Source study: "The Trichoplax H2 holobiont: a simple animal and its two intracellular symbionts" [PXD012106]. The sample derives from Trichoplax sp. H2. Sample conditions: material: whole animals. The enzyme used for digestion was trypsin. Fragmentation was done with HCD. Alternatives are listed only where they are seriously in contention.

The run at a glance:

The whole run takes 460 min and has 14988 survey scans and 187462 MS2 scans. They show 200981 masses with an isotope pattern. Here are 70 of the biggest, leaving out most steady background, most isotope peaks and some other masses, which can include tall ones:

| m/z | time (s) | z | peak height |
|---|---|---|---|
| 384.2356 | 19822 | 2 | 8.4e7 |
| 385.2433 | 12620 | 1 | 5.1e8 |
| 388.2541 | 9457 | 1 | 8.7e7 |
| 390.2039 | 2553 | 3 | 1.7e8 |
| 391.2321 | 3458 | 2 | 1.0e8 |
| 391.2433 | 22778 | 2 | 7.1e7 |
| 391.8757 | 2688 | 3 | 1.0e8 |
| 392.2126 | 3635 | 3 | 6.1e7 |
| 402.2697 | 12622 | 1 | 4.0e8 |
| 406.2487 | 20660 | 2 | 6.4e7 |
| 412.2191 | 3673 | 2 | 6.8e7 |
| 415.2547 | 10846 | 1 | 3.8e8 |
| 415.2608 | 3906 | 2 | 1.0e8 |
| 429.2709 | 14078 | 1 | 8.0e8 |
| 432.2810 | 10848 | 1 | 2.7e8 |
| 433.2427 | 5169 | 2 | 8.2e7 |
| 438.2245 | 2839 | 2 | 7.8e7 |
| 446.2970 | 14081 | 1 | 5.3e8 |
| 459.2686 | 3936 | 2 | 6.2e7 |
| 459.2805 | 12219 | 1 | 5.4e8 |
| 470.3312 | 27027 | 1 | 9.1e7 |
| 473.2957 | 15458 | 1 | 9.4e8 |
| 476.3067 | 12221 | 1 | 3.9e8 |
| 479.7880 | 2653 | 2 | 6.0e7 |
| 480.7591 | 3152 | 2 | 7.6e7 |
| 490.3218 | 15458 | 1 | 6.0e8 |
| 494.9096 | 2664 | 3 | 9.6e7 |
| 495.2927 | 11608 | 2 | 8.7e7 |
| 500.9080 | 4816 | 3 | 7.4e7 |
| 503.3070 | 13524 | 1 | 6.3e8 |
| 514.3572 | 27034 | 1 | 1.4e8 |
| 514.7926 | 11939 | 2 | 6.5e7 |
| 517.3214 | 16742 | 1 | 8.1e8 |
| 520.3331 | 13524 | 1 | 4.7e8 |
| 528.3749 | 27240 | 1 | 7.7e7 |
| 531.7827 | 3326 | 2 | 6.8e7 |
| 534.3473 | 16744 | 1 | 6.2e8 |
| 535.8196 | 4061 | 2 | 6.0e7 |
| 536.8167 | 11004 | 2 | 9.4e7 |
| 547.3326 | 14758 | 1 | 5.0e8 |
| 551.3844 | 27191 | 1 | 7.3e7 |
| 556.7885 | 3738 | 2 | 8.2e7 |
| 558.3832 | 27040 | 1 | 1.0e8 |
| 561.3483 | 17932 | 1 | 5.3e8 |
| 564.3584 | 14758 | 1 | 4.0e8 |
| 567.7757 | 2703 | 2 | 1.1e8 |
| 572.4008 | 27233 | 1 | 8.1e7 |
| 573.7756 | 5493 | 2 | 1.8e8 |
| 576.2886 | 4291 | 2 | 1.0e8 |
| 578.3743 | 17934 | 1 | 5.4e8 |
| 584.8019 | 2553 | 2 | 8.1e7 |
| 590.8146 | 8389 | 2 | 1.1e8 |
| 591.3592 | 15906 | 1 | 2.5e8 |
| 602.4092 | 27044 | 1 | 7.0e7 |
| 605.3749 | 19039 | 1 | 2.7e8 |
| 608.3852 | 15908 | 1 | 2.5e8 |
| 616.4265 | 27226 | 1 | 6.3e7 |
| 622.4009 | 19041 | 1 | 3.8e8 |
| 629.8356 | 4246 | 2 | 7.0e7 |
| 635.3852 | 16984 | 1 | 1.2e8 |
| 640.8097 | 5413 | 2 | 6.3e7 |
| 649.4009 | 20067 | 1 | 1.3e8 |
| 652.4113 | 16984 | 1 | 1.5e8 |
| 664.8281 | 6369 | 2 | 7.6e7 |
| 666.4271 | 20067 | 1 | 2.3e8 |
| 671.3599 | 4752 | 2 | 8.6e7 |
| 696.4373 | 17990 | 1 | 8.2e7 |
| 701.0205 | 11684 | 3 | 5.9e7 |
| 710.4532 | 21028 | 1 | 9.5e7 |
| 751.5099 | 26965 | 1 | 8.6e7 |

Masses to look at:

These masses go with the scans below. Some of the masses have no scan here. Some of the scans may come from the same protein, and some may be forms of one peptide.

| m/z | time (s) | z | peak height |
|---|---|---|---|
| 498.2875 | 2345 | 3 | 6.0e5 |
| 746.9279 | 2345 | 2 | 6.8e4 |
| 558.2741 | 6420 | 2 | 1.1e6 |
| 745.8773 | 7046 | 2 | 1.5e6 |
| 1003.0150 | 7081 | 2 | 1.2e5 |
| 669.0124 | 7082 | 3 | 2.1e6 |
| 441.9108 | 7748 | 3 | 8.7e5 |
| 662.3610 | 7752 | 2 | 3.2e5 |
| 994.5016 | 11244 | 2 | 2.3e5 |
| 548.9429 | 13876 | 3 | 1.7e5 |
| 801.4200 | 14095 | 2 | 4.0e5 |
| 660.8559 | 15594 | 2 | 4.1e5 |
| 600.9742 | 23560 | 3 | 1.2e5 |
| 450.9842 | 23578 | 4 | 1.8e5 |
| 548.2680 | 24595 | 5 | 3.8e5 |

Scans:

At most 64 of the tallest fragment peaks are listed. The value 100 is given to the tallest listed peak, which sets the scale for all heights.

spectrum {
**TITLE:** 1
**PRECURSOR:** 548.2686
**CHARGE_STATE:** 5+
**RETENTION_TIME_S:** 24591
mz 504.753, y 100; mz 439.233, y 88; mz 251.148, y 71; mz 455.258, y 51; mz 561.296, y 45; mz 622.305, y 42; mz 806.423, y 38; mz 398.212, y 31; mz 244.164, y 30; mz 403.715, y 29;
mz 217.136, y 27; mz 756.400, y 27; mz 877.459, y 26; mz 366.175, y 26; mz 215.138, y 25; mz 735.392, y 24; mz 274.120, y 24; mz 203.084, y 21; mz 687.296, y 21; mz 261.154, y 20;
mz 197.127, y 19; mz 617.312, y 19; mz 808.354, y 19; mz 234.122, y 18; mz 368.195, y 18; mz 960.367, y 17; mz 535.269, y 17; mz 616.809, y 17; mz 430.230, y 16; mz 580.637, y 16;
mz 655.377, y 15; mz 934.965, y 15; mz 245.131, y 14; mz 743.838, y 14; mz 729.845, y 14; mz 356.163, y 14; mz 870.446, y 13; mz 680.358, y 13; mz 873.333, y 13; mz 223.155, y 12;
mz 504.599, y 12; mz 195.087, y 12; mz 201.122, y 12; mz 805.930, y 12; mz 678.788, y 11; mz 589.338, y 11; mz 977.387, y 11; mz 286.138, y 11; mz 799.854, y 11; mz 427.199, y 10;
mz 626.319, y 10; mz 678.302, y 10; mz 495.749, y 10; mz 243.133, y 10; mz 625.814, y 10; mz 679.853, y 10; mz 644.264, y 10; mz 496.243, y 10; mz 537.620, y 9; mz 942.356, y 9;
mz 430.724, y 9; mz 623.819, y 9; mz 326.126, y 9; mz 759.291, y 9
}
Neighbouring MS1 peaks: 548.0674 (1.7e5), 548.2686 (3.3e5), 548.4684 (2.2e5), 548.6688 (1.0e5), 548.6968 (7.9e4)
Best hit: LHDYDDNSKLDGLEIMAALSHHNK as its M+1 isotope (0.99)
From: EF-hand domain-containing protein (TRIADDRAFT_59230, B3S581, Trichoplax adhaerens)
Assigned peaks: 201.122: internal LS; 203.084: internal MA; 215.138: internal LE-CO; 217.136: internal IM-CO; 223.155: a2+; 243.133: internal LE; 245.131: internal IM; 251.148: b2+; 261.154: y2+; 274.120: internal MAA; 286.138: internal LDG; 366.175: b3+; 368.195: y6++; 398.212: y3+; 403.715: y7++; 430.230: y8-H2O++; 430.724: y8-NH3++; 439.233: y8++; 495.749: y9-H2O++; 496.243: y9-NH3++; 504.753: y9++; 535.269: y4+; 561.296: y10++; 616.809: y11-H2O++; 617.312: y11-H2O++ 13C; 622.305: y5+; 625.814: y11++; 626.319: y11++ 13C; 644.264: b5+; 678.788: b12-NH3++; 687.296: b12++; 735.392: y6+; 743.838: b13++; 759.291: b6+; 799.854: b14-NH3++; 806.423: y7+; 808.354: b14++; 873.333: b7+; 877.459: y8+; 942.356: b8-H2O+; 960.367: b8+

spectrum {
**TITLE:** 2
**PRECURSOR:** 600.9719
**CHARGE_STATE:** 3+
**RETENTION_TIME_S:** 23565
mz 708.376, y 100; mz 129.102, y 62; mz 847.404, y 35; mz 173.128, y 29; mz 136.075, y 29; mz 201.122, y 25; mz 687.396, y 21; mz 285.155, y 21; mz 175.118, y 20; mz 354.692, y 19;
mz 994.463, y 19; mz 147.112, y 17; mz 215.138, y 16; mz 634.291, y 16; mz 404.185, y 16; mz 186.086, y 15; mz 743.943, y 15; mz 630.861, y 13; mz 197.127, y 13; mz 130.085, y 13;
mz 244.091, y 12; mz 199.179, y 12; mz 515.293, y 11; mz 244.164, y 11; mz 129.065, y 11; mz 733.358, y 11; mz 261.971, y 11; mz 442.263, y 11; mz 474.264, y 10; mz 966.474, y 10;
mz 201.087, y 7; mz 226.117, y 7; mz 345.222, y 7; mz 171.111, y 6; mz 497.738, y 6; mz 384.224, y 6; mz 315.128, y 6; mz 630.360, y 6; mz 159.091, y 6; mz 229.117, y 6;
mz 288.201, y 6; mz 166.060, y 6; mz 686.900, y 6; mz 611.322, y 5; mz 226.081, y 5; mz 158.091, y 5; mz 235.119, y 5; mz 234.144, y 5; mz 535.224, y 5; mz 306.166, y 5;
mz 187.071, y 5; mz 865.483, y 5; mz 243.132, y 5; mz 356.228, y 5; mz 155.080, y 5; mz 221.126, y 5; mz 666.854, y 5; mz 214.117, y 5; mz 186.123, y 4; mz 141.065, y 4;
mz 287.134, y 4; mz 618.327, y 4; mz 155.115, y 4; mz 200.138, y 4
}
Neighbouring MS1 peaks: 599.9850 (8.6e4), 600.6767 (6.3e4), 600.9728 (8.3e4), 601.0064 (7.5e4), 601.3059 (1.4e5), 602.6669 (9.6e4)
Best hit: RDGTFGVNFVPHELGR (0.90)
From: Calponin-homology (CH) domain-containing protein (TRIADDRAFT_62084, B3SCS9, Trichoplax adhaerens)
Assigned peaks: 158.091: y1-NH3+; 175.118: y1+; 306.166: y5++; 345.222: y3+; 354.692: y6++; 474.264: y4+; 497.738: b9++; 611.322: y5+; 634.291: b6+; 708.376: y6+; 733.358: b7+; 847.404: b8+; 966.474: a9+; 994.463: b9+

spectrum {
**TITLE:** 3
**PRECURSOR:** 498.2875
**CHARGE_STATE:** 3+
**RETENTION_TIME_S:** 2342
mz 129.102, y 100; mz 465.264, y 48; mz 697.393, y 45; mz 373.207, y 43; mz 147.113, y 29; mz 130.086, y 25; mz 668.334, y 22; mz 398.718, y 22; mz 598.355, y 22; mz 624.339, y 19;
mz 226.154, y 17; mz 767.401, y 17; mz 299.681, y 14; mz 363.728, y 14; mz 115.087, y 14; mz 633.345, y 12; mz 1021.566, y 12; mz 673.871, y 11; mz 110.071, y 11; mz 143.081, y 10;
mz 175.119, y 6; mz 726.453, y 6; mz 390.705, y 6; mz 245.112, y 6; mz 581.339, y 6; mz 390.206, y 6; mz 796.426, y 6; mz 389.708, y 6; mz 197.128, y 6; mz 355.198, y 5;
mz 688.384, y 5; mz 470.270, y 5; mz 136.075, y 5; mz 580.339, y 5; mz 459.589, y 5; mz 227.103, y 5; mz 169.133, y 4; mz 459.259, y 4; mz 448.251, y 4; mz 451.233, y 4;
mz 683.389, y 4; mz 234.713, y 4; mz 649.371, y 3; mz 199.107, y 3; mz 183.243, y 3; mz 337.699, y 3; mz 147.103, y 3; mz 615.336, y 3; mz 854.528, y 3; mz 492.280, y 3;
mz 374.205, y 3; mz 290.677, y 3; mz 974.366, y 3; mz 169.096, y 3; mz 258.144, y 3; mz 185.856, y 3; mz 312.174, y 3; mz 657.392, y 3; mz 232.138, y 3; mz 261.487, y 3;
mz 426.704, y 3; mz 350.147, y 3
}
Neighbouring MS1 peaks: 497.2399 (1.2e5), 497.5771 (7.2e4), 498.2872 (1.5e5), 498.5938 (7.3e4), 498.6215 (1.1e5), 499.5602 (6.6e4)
Best hit: VPIRDADKPKPEK (0.99)
From: Calponin-homology (CH) domain-containing protein (TRIADDRAFT_62084, B3SCS9, Trichoplax adhaerens)
Assigned peaks: 129.102: y1-H2O+; 130.086: y1-NH3+; 147.113: y1+; 169.133: a2+; 197.128: b2+; 258.144: y2-H2O+; 290.677: y5-H2O++; 299.681: y5++; 355.198: y3-H2O+; 363.728: y6++; 373.207: y3+; 448.251: b8++; 465.264: y12+++; 492.280: precursor-H2O+++; 580.339: y5-H2O+; 581.339: b5+; 598.355: y5+; 668.334: internal PIRDAD; 673.871: b12++; 688.384: y12-H2O++; 697.393: y12++; 726.453: y6+; 767.401: b7+

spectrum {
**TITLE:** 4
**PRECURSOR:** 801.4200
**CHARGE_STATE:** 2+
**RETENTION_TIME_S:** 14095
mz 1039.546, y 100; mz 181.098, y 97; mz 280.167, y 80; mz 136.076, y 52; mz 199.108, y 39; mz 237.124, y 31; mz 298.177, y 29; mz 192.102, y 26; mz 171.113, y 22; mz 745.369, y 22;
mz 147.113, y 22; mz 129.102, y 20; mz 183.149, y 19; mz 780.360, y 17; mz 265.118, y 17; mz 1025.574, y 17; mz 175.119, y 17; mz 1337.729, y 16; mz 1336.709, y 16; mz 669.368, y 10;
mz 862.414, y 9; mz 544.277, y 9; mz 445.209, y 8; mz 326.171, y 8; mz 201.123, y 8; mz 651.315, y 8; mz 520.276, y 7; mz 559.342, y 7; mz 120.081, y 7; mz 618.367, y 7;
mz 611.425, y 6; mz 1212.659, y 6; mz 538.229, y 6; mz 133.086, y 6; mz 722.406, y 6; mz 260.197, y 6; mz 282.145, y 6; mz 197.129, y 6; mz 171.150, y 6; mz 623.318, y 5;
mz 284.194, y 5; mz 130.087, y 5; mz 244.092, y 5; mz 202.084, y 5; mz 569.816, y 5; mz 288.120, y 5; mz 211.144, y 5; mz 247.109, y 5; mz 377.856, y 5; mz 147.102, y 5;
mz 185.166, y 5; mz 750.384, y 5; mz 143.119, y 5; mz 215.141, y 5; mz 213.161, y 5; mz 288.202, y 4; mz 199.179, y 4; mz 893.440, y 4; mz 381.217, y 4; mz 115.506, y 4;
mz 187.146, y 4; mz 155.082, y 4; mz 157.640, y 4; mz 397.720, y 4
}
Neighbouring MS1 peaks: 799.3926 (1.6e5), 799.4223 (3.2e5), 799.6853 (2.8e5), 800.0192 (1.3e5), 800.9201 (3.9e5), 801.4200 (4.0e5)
Best hit: YTPTVPGYYGIEIK as its M+1 isotope (0.99)
From: Calponin-homology (CH) domain-containing protein (TRIADDRAFT_62084, B3SCS9, Trichoplax adhaerens)
Assigned peaks: 129.102: y1-H2O+; 130.087: y1-NH3+; 136.076: imm(Y); 147.113: y1+; 237.124: a2+; 247.109: b2-H2O+; 260.197: y2+; 265.118: b2+; 280.167: internal PTV-H2O; 298.177: internal PTV; 445.209: b4-H2O+; 520.276: y9++; 538.229: internal PGYYG; 544.277: b5-H2O+; 559.342: y5+; 569.816: y10++; 651.315: internal PGYYGI; 722.406: y6+; 1039.546: y9+; 1336.709: y12+

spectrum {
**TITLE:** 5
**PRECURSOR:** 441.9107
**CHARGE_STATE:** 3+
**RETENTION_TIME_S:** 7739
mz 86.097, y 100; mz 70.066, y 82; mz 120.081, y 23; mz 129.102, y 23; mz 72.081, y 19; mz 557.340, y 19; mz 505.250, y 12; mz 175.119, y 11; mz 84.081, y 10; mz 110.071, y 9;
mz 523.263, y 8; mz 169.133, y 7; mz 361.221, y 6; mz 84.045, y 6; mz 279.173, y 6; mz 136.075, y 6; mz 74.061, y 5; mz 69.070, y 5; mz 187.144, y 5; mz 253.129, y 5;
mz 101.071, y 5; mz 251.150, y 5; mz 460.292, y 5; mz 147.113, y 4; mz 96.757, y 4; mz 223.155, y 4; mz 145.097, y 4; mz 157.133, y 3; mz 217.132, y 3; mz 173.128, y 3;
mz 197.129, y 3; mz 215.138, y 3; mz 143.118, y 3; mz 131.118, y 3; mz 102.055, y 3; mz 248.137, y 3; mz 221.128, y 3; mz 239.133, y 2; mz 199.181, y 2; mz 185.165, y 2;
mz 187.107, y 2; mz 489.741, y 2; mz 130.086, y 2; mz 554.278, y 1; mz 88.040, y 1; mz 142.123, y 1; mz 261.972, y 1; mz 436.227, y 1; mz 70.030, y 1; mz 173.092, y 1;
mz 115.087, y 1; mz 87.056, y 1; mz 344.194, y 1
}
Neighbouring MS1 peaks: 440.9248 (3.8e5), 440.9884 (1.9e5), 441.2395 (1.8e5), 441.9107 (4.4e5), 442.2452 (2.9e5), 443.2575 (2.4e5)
Best hit: HIQGSPFPVSVR (0.99)
From: Calponin-homology (CH) domain-containing protein (TRIADDRAFT_62084, B3SCS9, Trichoplax adhaerens)
Assigned peaks: 70.066: imm(P); 72.081: imm(V); 84.045: imm(Q-NH3); 86.097: imm(L/I); 101.071: imm(Q); 110.071: imm(H); 120.081: imm(F); 169.133: internal PV-CO; 175.119: y1+; 187.107: internal VS; 197.129: internal PV; 223.155: a2+; 251.150: b2+; 253.129: b5-H2O++; 279.173: y5++; 344.194: y3-NH3+; 361.221: y3+; 436.227: b4+; 460.292: y4+; 505.250: b5-H2O+; 523.263: b5+; 557.340: y5+

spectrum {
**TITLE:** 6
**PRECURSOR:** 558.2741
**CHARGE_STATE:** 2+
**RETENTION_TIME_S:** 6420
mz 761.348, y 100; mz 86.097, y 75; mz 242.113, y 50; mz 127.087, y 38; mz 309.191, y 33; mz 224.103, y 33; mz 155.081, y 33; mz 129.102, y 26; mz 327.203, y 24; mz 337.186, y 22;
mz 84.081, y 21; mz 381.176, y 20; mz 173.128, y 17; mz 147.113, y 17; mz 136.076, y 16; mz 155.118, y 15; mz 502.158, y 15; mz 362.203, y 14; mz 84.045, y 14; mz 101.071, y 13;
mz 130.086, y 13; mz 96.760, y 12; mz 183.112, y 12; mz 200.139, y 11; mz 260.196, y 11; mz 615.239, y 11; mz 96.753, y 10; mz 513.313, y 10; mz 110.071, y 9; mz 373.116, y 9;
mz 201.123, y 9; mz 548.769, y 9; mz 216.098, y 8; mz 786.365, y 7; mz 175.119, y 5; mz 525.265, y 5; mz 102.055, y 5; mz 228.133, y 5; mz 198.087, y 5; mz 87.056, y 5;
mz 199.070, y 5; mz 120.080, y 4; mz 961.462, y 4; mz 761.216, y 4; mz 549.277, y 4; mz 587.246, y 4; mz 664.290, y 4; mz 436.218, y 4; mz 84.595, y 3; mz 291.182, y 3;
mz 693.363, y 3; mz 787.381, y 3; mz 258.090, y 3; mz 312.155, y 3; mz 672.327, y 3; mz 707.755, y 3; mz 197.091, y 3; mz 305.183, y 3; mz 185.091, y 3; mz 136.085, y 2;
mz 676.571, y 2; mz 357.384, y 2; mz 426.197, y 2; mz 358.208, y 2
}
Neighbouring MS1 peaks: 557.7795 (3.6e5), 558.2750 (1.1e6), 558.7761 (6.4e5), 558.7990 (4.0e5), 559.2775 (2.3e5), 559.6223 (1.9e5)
Best hit: GPSIPC(cam)DEIK (0.99)
From: Calponin-homology (CH) domain-containing protein (TRIADDRAFT_62084, B3SCS9, Trichoplax adhaerens)
Assigned peaks: 84.045: imm(E-H2O); 84.081: imm(K-NH3); 86.097: imm(L/I); 102.055: imm(E); 127.087: a2+; 129.102: y1-H2O+; 130.086: y1-NH3+; 147.113: y1+; 155.081: b2+; 173.128: internal SI-CO; 183.112: internal SI-H2O; 185.091: internal PS; 201.123: internal SI; 224.103: b3-H2O+; 242.113: b3+; 258.090: internal PC(cam); 260.196: y2+; 337.186: b4-H2O+; 373.116: internal PC(cam)D; 381.176: y6++; 502.158: internal PC(cam)DE; 615.239: internal PC(cam)DEI; 664.290: y5+; 761.348: y6+; 961.462: y8+

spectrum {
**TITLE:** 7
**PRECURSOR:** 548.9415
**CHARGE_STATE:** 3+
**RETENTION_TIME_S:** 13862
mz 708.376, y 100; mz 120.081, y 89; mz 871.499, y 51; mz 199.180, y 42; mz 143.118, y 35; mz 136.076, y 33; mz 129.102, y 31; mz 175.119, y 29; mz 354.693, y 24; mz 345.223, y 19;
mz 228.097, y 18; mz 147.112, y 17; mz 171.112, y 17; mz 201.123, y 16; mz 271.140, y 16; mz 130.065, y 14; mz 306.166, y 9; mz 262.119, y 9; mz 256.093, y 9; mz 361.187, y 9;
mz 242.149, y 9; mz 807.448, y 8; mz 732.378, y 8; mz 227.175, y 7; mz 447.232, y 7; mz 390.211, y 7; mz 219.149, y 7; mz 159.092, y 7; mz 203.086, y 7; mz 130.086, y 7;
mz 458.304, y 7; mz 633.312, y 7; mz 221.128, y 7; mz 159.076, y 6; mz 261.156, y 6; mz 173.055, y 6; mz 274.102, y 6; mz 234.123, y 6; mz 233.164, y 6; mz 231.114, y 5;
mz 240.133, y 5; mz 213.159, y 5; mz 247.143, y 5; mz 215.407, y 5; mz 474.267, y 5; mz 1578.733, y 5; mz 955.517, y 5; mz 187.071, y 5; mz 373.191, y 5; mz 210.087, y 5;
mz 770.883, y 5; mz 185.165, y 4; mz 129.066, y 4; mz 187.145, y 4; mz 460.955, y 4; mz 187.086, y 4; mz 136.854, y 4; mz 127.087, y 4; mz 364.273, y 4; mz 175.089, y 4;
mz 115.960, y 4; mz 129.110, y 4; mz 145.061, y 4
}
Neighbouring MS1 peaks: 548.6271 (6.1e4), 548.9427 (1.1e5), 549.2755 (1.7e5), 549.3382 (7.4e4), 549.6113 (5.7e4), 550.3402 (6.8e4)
Compared with scan 2, the neutral mass is about 156.09 Da lighter. Shared peaks include scan 2's y1+, y3+, y4+, y5++, y6+ and y6++.
Best hit: DGTFGVNFVPHELGR (0.99)
From: Calponin-homology (CH) domain-containing protein (TRIADDRAFT_62084, B3SCS9, Trichoplax adhaerens)
Assigned peaks: 120.081: imm(F); 145.061: a2+; 173.055: b2+; 175.119: y1+; 256.093: b3-H2O+; 271.140: internal GVN; 274.102: b3+; 306.166: y5++; 345.223: y3+; 354.693: y6++; 361.187: internal VNF; 474.267: y4+; 708.376: y6+; 807.448: y7+
Probable second peptide in the scan: AVAMVLNNVVYGTHR, 3+, precursor 548.63. Ions: 171.112: b2+; 242.149: b3+; 373.191: b4+; 633.312: y5+; 732.378: y6+

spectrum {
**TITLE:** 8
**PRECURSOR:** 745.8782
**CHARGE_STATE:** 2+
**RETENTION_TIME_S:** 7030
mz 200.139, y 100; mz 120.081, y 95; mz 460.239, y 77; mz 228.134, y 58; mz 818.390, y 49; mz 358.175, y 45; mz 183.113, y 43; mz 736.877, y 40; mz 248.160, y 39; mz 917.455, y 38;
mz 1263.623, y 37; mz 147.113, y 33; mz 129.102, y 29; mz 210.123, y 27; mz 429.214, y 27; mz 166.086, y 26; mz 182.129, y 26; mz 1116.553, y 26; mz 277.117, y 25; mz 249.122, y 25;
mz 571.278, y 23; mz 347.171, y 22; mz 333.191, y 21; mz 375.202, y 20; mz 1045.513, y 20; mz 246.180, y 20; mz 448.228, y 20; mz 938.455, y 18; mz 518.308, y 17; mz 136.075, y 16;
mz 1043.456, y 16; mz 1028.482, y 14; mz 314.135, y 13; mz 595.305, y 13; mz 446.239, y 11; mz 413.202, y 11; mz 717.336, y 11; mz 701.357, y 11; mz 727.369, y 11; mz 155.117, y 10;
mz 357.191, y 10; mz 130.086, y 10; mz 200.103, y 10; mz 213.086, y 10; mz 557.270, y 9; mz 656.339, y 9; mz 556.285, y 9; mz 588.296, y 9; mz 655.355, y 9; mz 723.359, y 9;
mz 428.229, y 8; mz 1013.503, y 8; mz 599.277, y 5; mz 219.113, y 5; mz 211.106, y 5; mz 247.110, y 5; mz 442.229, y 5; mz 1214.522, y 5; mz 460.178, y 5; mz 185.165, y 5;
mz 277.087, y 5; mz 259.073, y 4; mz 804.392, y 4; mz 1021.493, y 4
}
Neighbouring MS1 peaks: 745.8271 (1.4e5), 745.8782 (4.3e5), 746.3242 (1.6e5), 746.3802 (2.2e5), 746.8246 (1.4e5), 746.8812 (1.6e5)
Best hit: QVFAQVTEQPDTK (0.99)
From: Calponin-homology (CH) domain-containing protein (TRIADDRAFT_62084, B3SCS9, Trichoplax adhaerens)
Assigned peaks: 120.081: imm(F); 129.102: y1-H2O+; 130.086: y1-NH3+; 147.113: y1+; 200.103: internal AQ; 200.139: a2+; 210.123: b2-H2O+; 211.106: b2-NH3+; 213.086: internal PD; 219.113: internal FA; 228.134: b2+; 248.160: y2+; 314.135: internal PDT; 347.171: internal FAQ; 357.191: b3-H2O+; 358.175: b3-NH3+; 375.202: b3+; 428.229: b4-H2O+; 429.214: b4-NH3+; 442.229: y4-H2O+; 446.239: b4+; 460.239: y4+; 556.285: b5-H2O+; 557.270: b5-NH3+; 588.296: y5+; 655.355: b6-H2O+; 656.339: b6-NH3+; 717.336: y6+; 736.877: precursor-H2O++; 818.390: y7+; 917.455: y8+; 1013.503: b9-H2O+; 1028.482: y9-NH3+; 1045.513: y9+; 1116.553: y10+; 1263.623: y11+

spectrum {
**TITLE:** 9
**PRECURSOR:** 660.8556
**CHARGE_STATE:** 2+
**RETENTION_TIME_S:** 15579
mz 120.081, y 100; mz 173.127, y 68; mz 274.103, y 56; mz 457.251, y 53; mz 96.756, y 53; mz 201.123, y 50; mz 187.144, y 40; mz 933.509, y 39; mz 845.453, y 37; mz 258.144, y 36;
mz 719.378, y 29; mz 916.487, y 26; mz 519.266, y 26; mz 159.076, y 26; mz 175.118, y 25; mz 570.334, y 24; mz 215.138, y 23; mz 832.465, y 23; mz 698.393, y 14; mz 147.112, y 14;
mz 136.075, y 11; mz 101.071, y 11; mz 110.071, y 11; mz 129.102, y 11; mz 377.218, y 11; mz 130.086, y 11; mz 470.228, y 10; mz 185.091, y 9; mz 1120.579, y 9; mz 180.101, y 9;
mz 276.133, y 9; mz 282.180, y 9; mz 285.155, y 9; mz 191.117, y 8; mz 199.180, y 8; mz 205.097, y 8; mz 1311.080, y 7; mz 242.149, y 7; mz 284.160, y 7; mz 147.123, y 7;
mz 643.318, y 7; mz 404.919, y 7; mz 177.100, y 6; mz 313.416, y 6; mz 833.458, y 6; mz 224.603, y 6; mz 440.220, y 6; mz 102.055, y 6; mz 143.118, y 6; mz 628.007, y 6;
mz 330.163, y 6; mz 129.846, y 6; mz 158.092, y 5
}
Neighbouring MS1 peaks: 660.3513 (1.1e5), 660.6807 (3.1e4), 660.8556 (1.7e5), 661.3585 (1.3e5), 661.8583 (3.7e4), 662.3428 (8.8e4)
Best hit: SLGFAFQLPNAR (0.99)
From: Calponin-homology (CH) domain-containing protein (TRIADDRAFT_62084, B3SCS9, Trichoplax adhaerens)
Assigned peaks: 101.071: imm(Q); 120.081: imm(F); 158.092: y1-NH3+; 173.127: a2+; 175.118: y1+; 177.100: internal GF-CO; 201.123: b2+; 205.097: internal GF; 242.149: internal QL; 258.144: b3+; 276.133: internal FQ; 440.220: y4-NH3+; 457.251: y4+; 570.334: y5+; 698.393: y6+; 845.453: y7+; 916.487: y8+; 1120.579: y10+

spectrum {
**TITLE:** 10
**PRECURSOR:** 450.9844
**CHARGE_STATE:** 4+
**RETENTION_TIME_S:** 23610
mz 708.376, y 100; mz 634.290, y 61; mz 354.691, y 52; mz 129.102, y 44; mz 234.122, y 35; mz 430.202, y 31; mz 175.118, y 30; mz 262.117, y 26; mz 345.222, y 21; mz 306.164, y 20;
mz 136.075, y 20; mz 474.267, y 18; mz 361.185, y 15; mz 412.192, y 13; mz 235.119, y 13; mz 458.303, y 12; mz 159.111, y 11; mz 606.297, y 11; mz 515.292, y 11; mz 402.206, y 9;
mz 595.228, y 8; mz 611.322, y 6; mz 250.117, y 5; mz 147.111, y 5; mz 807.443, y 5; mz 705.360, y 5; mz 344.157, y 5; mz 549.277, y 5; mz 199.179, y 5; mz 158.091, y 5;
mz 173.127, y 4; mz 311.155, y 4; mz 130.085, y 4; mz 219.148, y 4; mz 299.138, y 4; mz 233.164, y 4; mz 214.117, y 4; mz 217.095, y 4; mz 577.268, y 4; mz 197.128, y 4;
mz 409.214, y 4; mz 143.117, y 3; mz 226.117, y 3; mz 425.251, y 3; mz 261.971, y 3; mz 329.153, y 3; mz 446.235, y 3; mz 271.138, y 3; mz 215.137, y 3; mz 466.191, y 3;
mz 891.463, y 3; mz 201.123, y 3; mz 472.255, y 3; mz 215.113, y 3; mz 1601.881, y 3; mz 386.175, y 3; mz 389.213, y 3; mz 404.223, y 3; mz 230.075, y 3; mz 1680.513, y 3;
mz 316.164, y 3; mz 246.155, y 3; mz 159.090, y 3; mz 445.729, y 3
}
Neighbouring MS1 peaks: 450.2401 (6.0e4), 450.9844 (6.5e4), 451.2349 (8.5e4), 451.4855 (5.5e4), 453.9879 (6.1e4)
The same neutral mass as scan 2, in a different charge state. The peaks in common include that scan's b6+, y1+, y3+, y4+, y5+, y5++, y6+ and y6++.
Best hit: RDGTFGVNFVPHELGR (0.99)
From: Calponin-homology (CH) domain-containing protein (TRIADDRAFT_62084, B3SCS9, Trichoplax adhaerens)
Assigned peaks: 158.091: y1-NH3+; 175.118: y1+; 197.128: internal VP; 214.117: internal VN; 215.113: y2-NH3+; 234.122: internal NF-CO; 235.119: internal PH; 262.117: internal NF; 271.138: internal GVN; 306.164: y5++; 329.153: b3+; 345.222: y3+; 354.691: y6++; 361.185: internal VNF; 402.206: a4+; 404.223: y7++; 412.192: b4-H2O+; 430.202: b4+; 474.267: y4+; 549.277: a5+; 577.268: b5+; 606.297: a6+; 611.322: y5+; 634.290: b6+; 708.376: y6+; 807.443: y7+

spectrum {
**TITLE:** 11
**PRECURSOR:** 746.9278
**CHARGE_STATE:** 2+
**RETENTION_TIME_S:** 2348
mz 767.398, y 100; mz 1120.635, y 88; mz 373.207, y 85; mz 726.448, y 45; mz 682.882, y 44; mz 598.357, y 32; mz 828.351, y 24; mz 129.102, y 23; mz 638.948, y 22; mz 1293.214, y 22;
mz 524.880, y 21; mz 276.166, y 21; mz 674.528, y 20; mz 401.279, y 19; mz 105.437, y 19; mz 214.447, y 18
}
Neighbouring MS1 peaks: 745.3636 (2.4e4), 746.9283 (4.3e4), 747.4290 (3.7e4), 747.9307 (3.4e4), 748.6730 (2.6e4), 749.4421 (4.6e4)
The same neutral mass as scan 3, in a different charge state and at about the same time. Shared peaks include scan 3's b7+, y3+, y5+ and y6+.
Best hit: VPIRDADKPKPEK (0.90)
From: Calponin-homology (CH) domain-containing protein (TRIADDRAFT_62084, B3SCS9, Trichoplax adhaerens)
Assigned peaks: 129.102: y1-H2O+; 373.207: y3+; 598.357: y5+; 726.448: y6+; 767.398: b7+; 1120.635: b10+

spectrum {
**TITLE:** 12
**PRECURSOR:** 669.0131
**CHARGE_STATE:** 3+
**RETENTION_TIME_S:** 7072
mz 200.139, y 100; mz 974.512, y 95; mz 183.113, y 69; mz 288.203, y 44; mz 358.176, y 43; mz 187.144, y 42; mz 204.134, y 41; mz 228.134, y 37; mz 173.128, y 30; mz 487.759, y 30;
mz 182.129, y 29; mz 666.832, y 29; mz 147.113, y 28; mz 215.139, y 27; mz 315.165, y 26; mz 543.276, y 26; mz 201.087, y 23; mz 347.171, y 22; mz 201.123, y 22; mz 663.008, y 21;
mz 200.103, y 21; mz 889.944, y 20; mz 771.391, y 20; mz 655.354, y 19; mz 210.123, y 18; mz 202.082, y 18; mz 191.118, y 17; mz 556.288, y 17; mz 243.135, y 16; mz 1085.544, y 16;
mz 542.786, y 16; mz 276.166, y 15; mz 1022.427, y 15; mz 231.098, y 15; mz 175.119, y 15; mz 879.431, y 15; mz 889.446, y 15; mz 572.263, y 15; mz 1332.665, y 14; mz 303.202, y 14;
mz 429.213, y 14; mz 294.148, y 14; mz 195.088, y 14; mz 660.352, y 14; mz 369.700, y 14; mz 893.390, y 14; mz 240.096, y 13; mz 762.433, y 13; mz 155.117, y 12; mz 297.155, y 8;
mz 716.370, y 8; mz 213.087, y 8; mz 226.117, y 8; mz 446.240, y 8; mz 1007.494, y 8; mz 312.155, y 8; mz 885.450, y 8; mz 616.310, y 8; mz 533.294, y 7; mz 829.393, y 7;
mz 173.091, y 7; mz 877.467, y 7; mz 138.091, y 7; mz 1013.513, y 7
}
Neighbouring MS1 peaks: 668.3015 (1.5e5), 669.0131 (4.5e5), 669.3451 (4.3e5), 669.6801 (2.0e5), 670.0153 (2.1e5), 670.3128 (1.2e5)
Compared with scan 8, this peptide measures about 514.28 Da heavier. Recurring here: scan 8's b2+, b4+ and y1+. Shifted by that mass: scan 8's y2+ to 762.433 (y7+ here), y4+ to 974.512 (y9+ here), y7+ to 1332.665 (y12+ here).
Best hit: QVFAQVTEQPDTKTEVGK (0.99)
From: Calponin-homology (CH) domain-containing protein (TRIADDRAFT_62084, B3SCS9, Trichoplax adhaerens)
Assigned peaks: 147.113: y1+; 173.128: internal VT-CO; 183.113: internal VT-H2O; 200.103: internal AQ; 200.139: a2+; 201.123: internal VT; 204.134: y2+; 210.123: b2-H2O+; 213.087: internal PD; 226.117: internal QP; 228.134: b2+; 231.098: internal TE; 303.202: y3+; 347.171: internal FAQ; 358.176: b3-NH3+; 429.213: b4-NH3+; 446.240: b4+; 487.759: y9++; 533.294: y5+; 542.786: y10-H2O++; 543.276: y10-NH3++; 556.288: b5-H2O+; 616.310: y11++; 655.354: b6-H2O+; 663.008: precursor-H2O+++; 666.832: y12++; 716.370: y13++; 762.433: y7+; 771.391: y14-H2O++; 877.467: y8+; 885.450: b8-H2O+; 889.446: y16++; 889.944: y16++ 13C; 974.512: y9+; 1013.513: b9-H2O+; 1085.544: y10-NH3+; 1332.665: y12+

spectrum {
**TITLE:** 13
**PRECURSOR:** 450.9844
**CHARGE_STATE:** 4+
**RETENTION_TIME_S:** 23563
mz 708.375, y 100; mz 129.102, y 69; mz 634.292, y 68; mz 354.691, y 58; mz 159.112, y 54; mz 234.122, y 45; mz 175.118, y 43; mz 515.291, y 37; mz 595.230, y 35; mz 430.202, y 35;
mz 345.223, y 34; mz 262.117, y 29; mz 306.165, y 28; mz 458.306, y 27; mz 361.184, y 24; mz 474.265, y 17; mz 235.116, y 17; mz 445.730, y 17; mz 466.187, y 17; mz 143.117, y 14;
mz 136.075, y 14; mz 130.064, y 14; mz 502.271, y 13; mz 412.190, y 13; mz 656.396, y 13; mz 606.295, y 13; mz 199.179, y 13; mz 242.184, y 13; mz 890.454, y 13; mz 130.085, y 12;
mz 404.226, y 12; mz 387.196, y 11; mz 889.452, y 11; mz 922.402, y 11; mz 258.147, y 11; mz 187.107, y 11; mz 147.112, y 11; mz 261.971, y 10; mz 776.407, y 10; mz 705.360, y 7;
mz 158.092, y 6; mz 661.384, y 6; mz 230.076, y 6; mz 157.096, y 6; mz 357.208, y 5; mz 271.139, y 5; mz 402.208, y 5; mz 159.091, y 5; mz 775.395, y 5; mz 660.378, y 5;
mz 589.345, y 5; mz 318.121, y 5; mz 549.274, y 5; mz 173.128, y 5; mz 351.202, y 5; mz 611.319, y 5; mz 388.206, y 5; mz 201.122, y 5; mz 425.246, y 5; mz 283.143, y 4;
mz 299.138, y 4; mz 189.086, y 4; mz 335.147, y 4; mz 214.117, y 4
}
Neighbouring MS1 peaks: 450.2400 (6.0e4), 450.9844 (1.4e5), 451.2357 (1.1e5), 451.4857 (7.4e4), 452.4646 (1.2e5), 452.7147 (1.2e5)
Same precursor as scan 10. The peaks in common include scan 10's y1+, y3+, y4+, y5+, y5++, y6+, y6++ and y7++.
Best hit: RDGTFGVNFVPHELGR (0.99)
From: Calponin-homology (CH) domain-containing protein (TRIADDRAFT_62084, B3SCS9, Trichoplax adhaerens)
Assigned peaks: 158.092: y1-NH3+; 175.118: y1+; 271.139: internal GVN; 306.165: y5++; 345.223: y3+; 354.691: y6++; 361.184: internal VNF; 402.208: a4+; 404.226: y7++; 412.190: b4-H2O+; 430.202: b4+; 474.265: y4+; 606.295: a6+; 611.319: y5+; 634.292: b6+; 708.375: y6+

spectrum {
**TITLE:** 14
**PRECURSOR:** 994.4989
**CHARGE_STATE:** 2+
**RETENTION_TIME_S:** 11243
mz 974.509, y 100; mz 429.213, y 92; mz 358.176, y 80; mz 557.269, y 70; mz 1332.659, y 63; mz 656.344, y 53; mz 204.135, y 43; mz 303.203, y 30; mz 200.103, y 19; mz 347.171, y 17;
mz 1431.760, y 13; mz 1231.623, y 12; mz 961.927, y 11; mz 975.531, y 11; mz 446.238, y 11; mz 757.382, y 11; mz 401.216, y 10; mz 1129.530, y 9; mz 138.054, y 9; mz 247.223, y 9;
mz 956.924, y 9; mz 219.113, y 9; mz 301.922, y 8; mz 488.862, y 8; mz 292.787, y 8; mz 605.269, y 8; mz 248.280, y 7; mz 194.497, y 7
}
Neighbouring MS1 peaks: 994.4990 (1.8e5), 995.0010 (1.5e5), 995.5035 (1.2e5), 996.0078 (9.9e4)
Compared with scan 12, this peptide measures about 17.03 Da lighter. Recurring here: scan 12's y2+, y3+, y9+ and y12+. Moved by the same mass: that scan's b4+ to 429.213.
Best hit: (pyro)-QVFAQVTEQPDTKTEVGK (0.90)
From: Calponin-homology (CH) domain-containing protein (TRIADDRAFT_62084, B3SCS9, Trichoplax adhaerens)
Assigned peaks: 200.103: internal AQ; 204.135: y2+; 219.113: internal FA; 303.203: y3+; 347.171: internal FAQ; 358.176: b3+; 401.216: a4+; 429.213: b4+; 446.238: internal VFAQ; 557.269: b5+; 656.344: b6+; 757.382: b7+; 974.509: y9+; 1231.623: y11+; 1332.659: y12+; 1431.760: y13+

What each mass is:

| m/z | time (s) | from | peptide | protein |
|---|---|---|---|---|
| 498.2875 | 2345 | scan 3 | VPIRDADKPKPEK | Calponin-homology (CH) domain-containing protein (B3SCS9) |
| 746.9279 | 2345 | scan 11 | VPIRDADKPKPEK | Calponin-homology (CH) domain-containing protein (B3SCS9) |
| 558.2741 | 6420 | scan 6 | GPSIPC(cam)DEIK | Calponin-homology (CH) domain-containing protein (B3SCS9) |
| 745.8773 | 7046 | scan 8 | QVFAQVTEQPDTK | Calponin-homology (CH) domain-containing protein (B3SCS9) |
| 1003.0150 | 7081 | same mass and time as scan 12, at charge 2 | QVFAQVTEQPDTKTEVGK | Calponin-homology (CH) domain-containing protein (B3SCS9) |
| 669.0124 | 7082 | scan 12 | QVFAQVTEQPDTKTEVGK | Calponin-homology (CH) domain-containing protein (B3SCS9) |
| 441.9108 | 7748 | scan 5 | HIQGSPFPVSVR | Calponin-homology (CH) domain-containing protein (B3SCS9) |
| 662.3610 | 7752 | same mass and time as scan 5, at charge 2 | HIQGSPFPVSVR | Calponin-homology (CH) domain-containing protein (B3SCS9) |
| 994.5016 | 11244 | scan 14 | (pyro)-QVFAQVTEQPDTKTEVGK | Calponin-homology (CH) domain-containing protein (B3SCS9) |
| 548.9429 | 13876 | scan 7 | DGTFGVNFVPHELGR | Calponin-homology (CH) domain-containing protein (B3SCS9) |
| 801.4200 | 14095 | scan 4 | YTPTVPGYYGIEIK as its M+1 isotope | Calponin-homology (CH) domain-containing protein (B3SCS9) |
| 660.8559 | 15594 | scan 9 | SLGFAFQLPNAR | Calponin-homology (CH) domain-containing protein (B3SCS9) |
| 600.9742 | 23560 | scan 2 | RDGTFGVNFVPHELGR | Calponin-homology (CH) domain-containing protein (B3SCS9) |
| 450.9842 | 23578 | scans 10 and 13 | RDGTFGVNFVPHELGR | Calponin-homology (CH) domain-containing protein (B3SCS9) |
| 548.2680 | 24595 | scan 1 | LHDYDDNSKLDGLEIMAALSHHNK as its M+1 isotope | EF-hand domain-containing protein (B3S581) |

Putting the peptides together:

- Scans 2, 3, 4, 5, 6, 7, 8, 9, 10, 11, 12, 13 and 14: 9 peptides of Calponin-homology (CH) domain-containing protein (TRIADDRAFT_62084, B3SCS9, Trichoplax adhaerens). These scans cover residues 3222-3237, 3325-3338, 3365-3394, 3444-3455, 3735-3747 and 3783-3792 of its 3834 residues.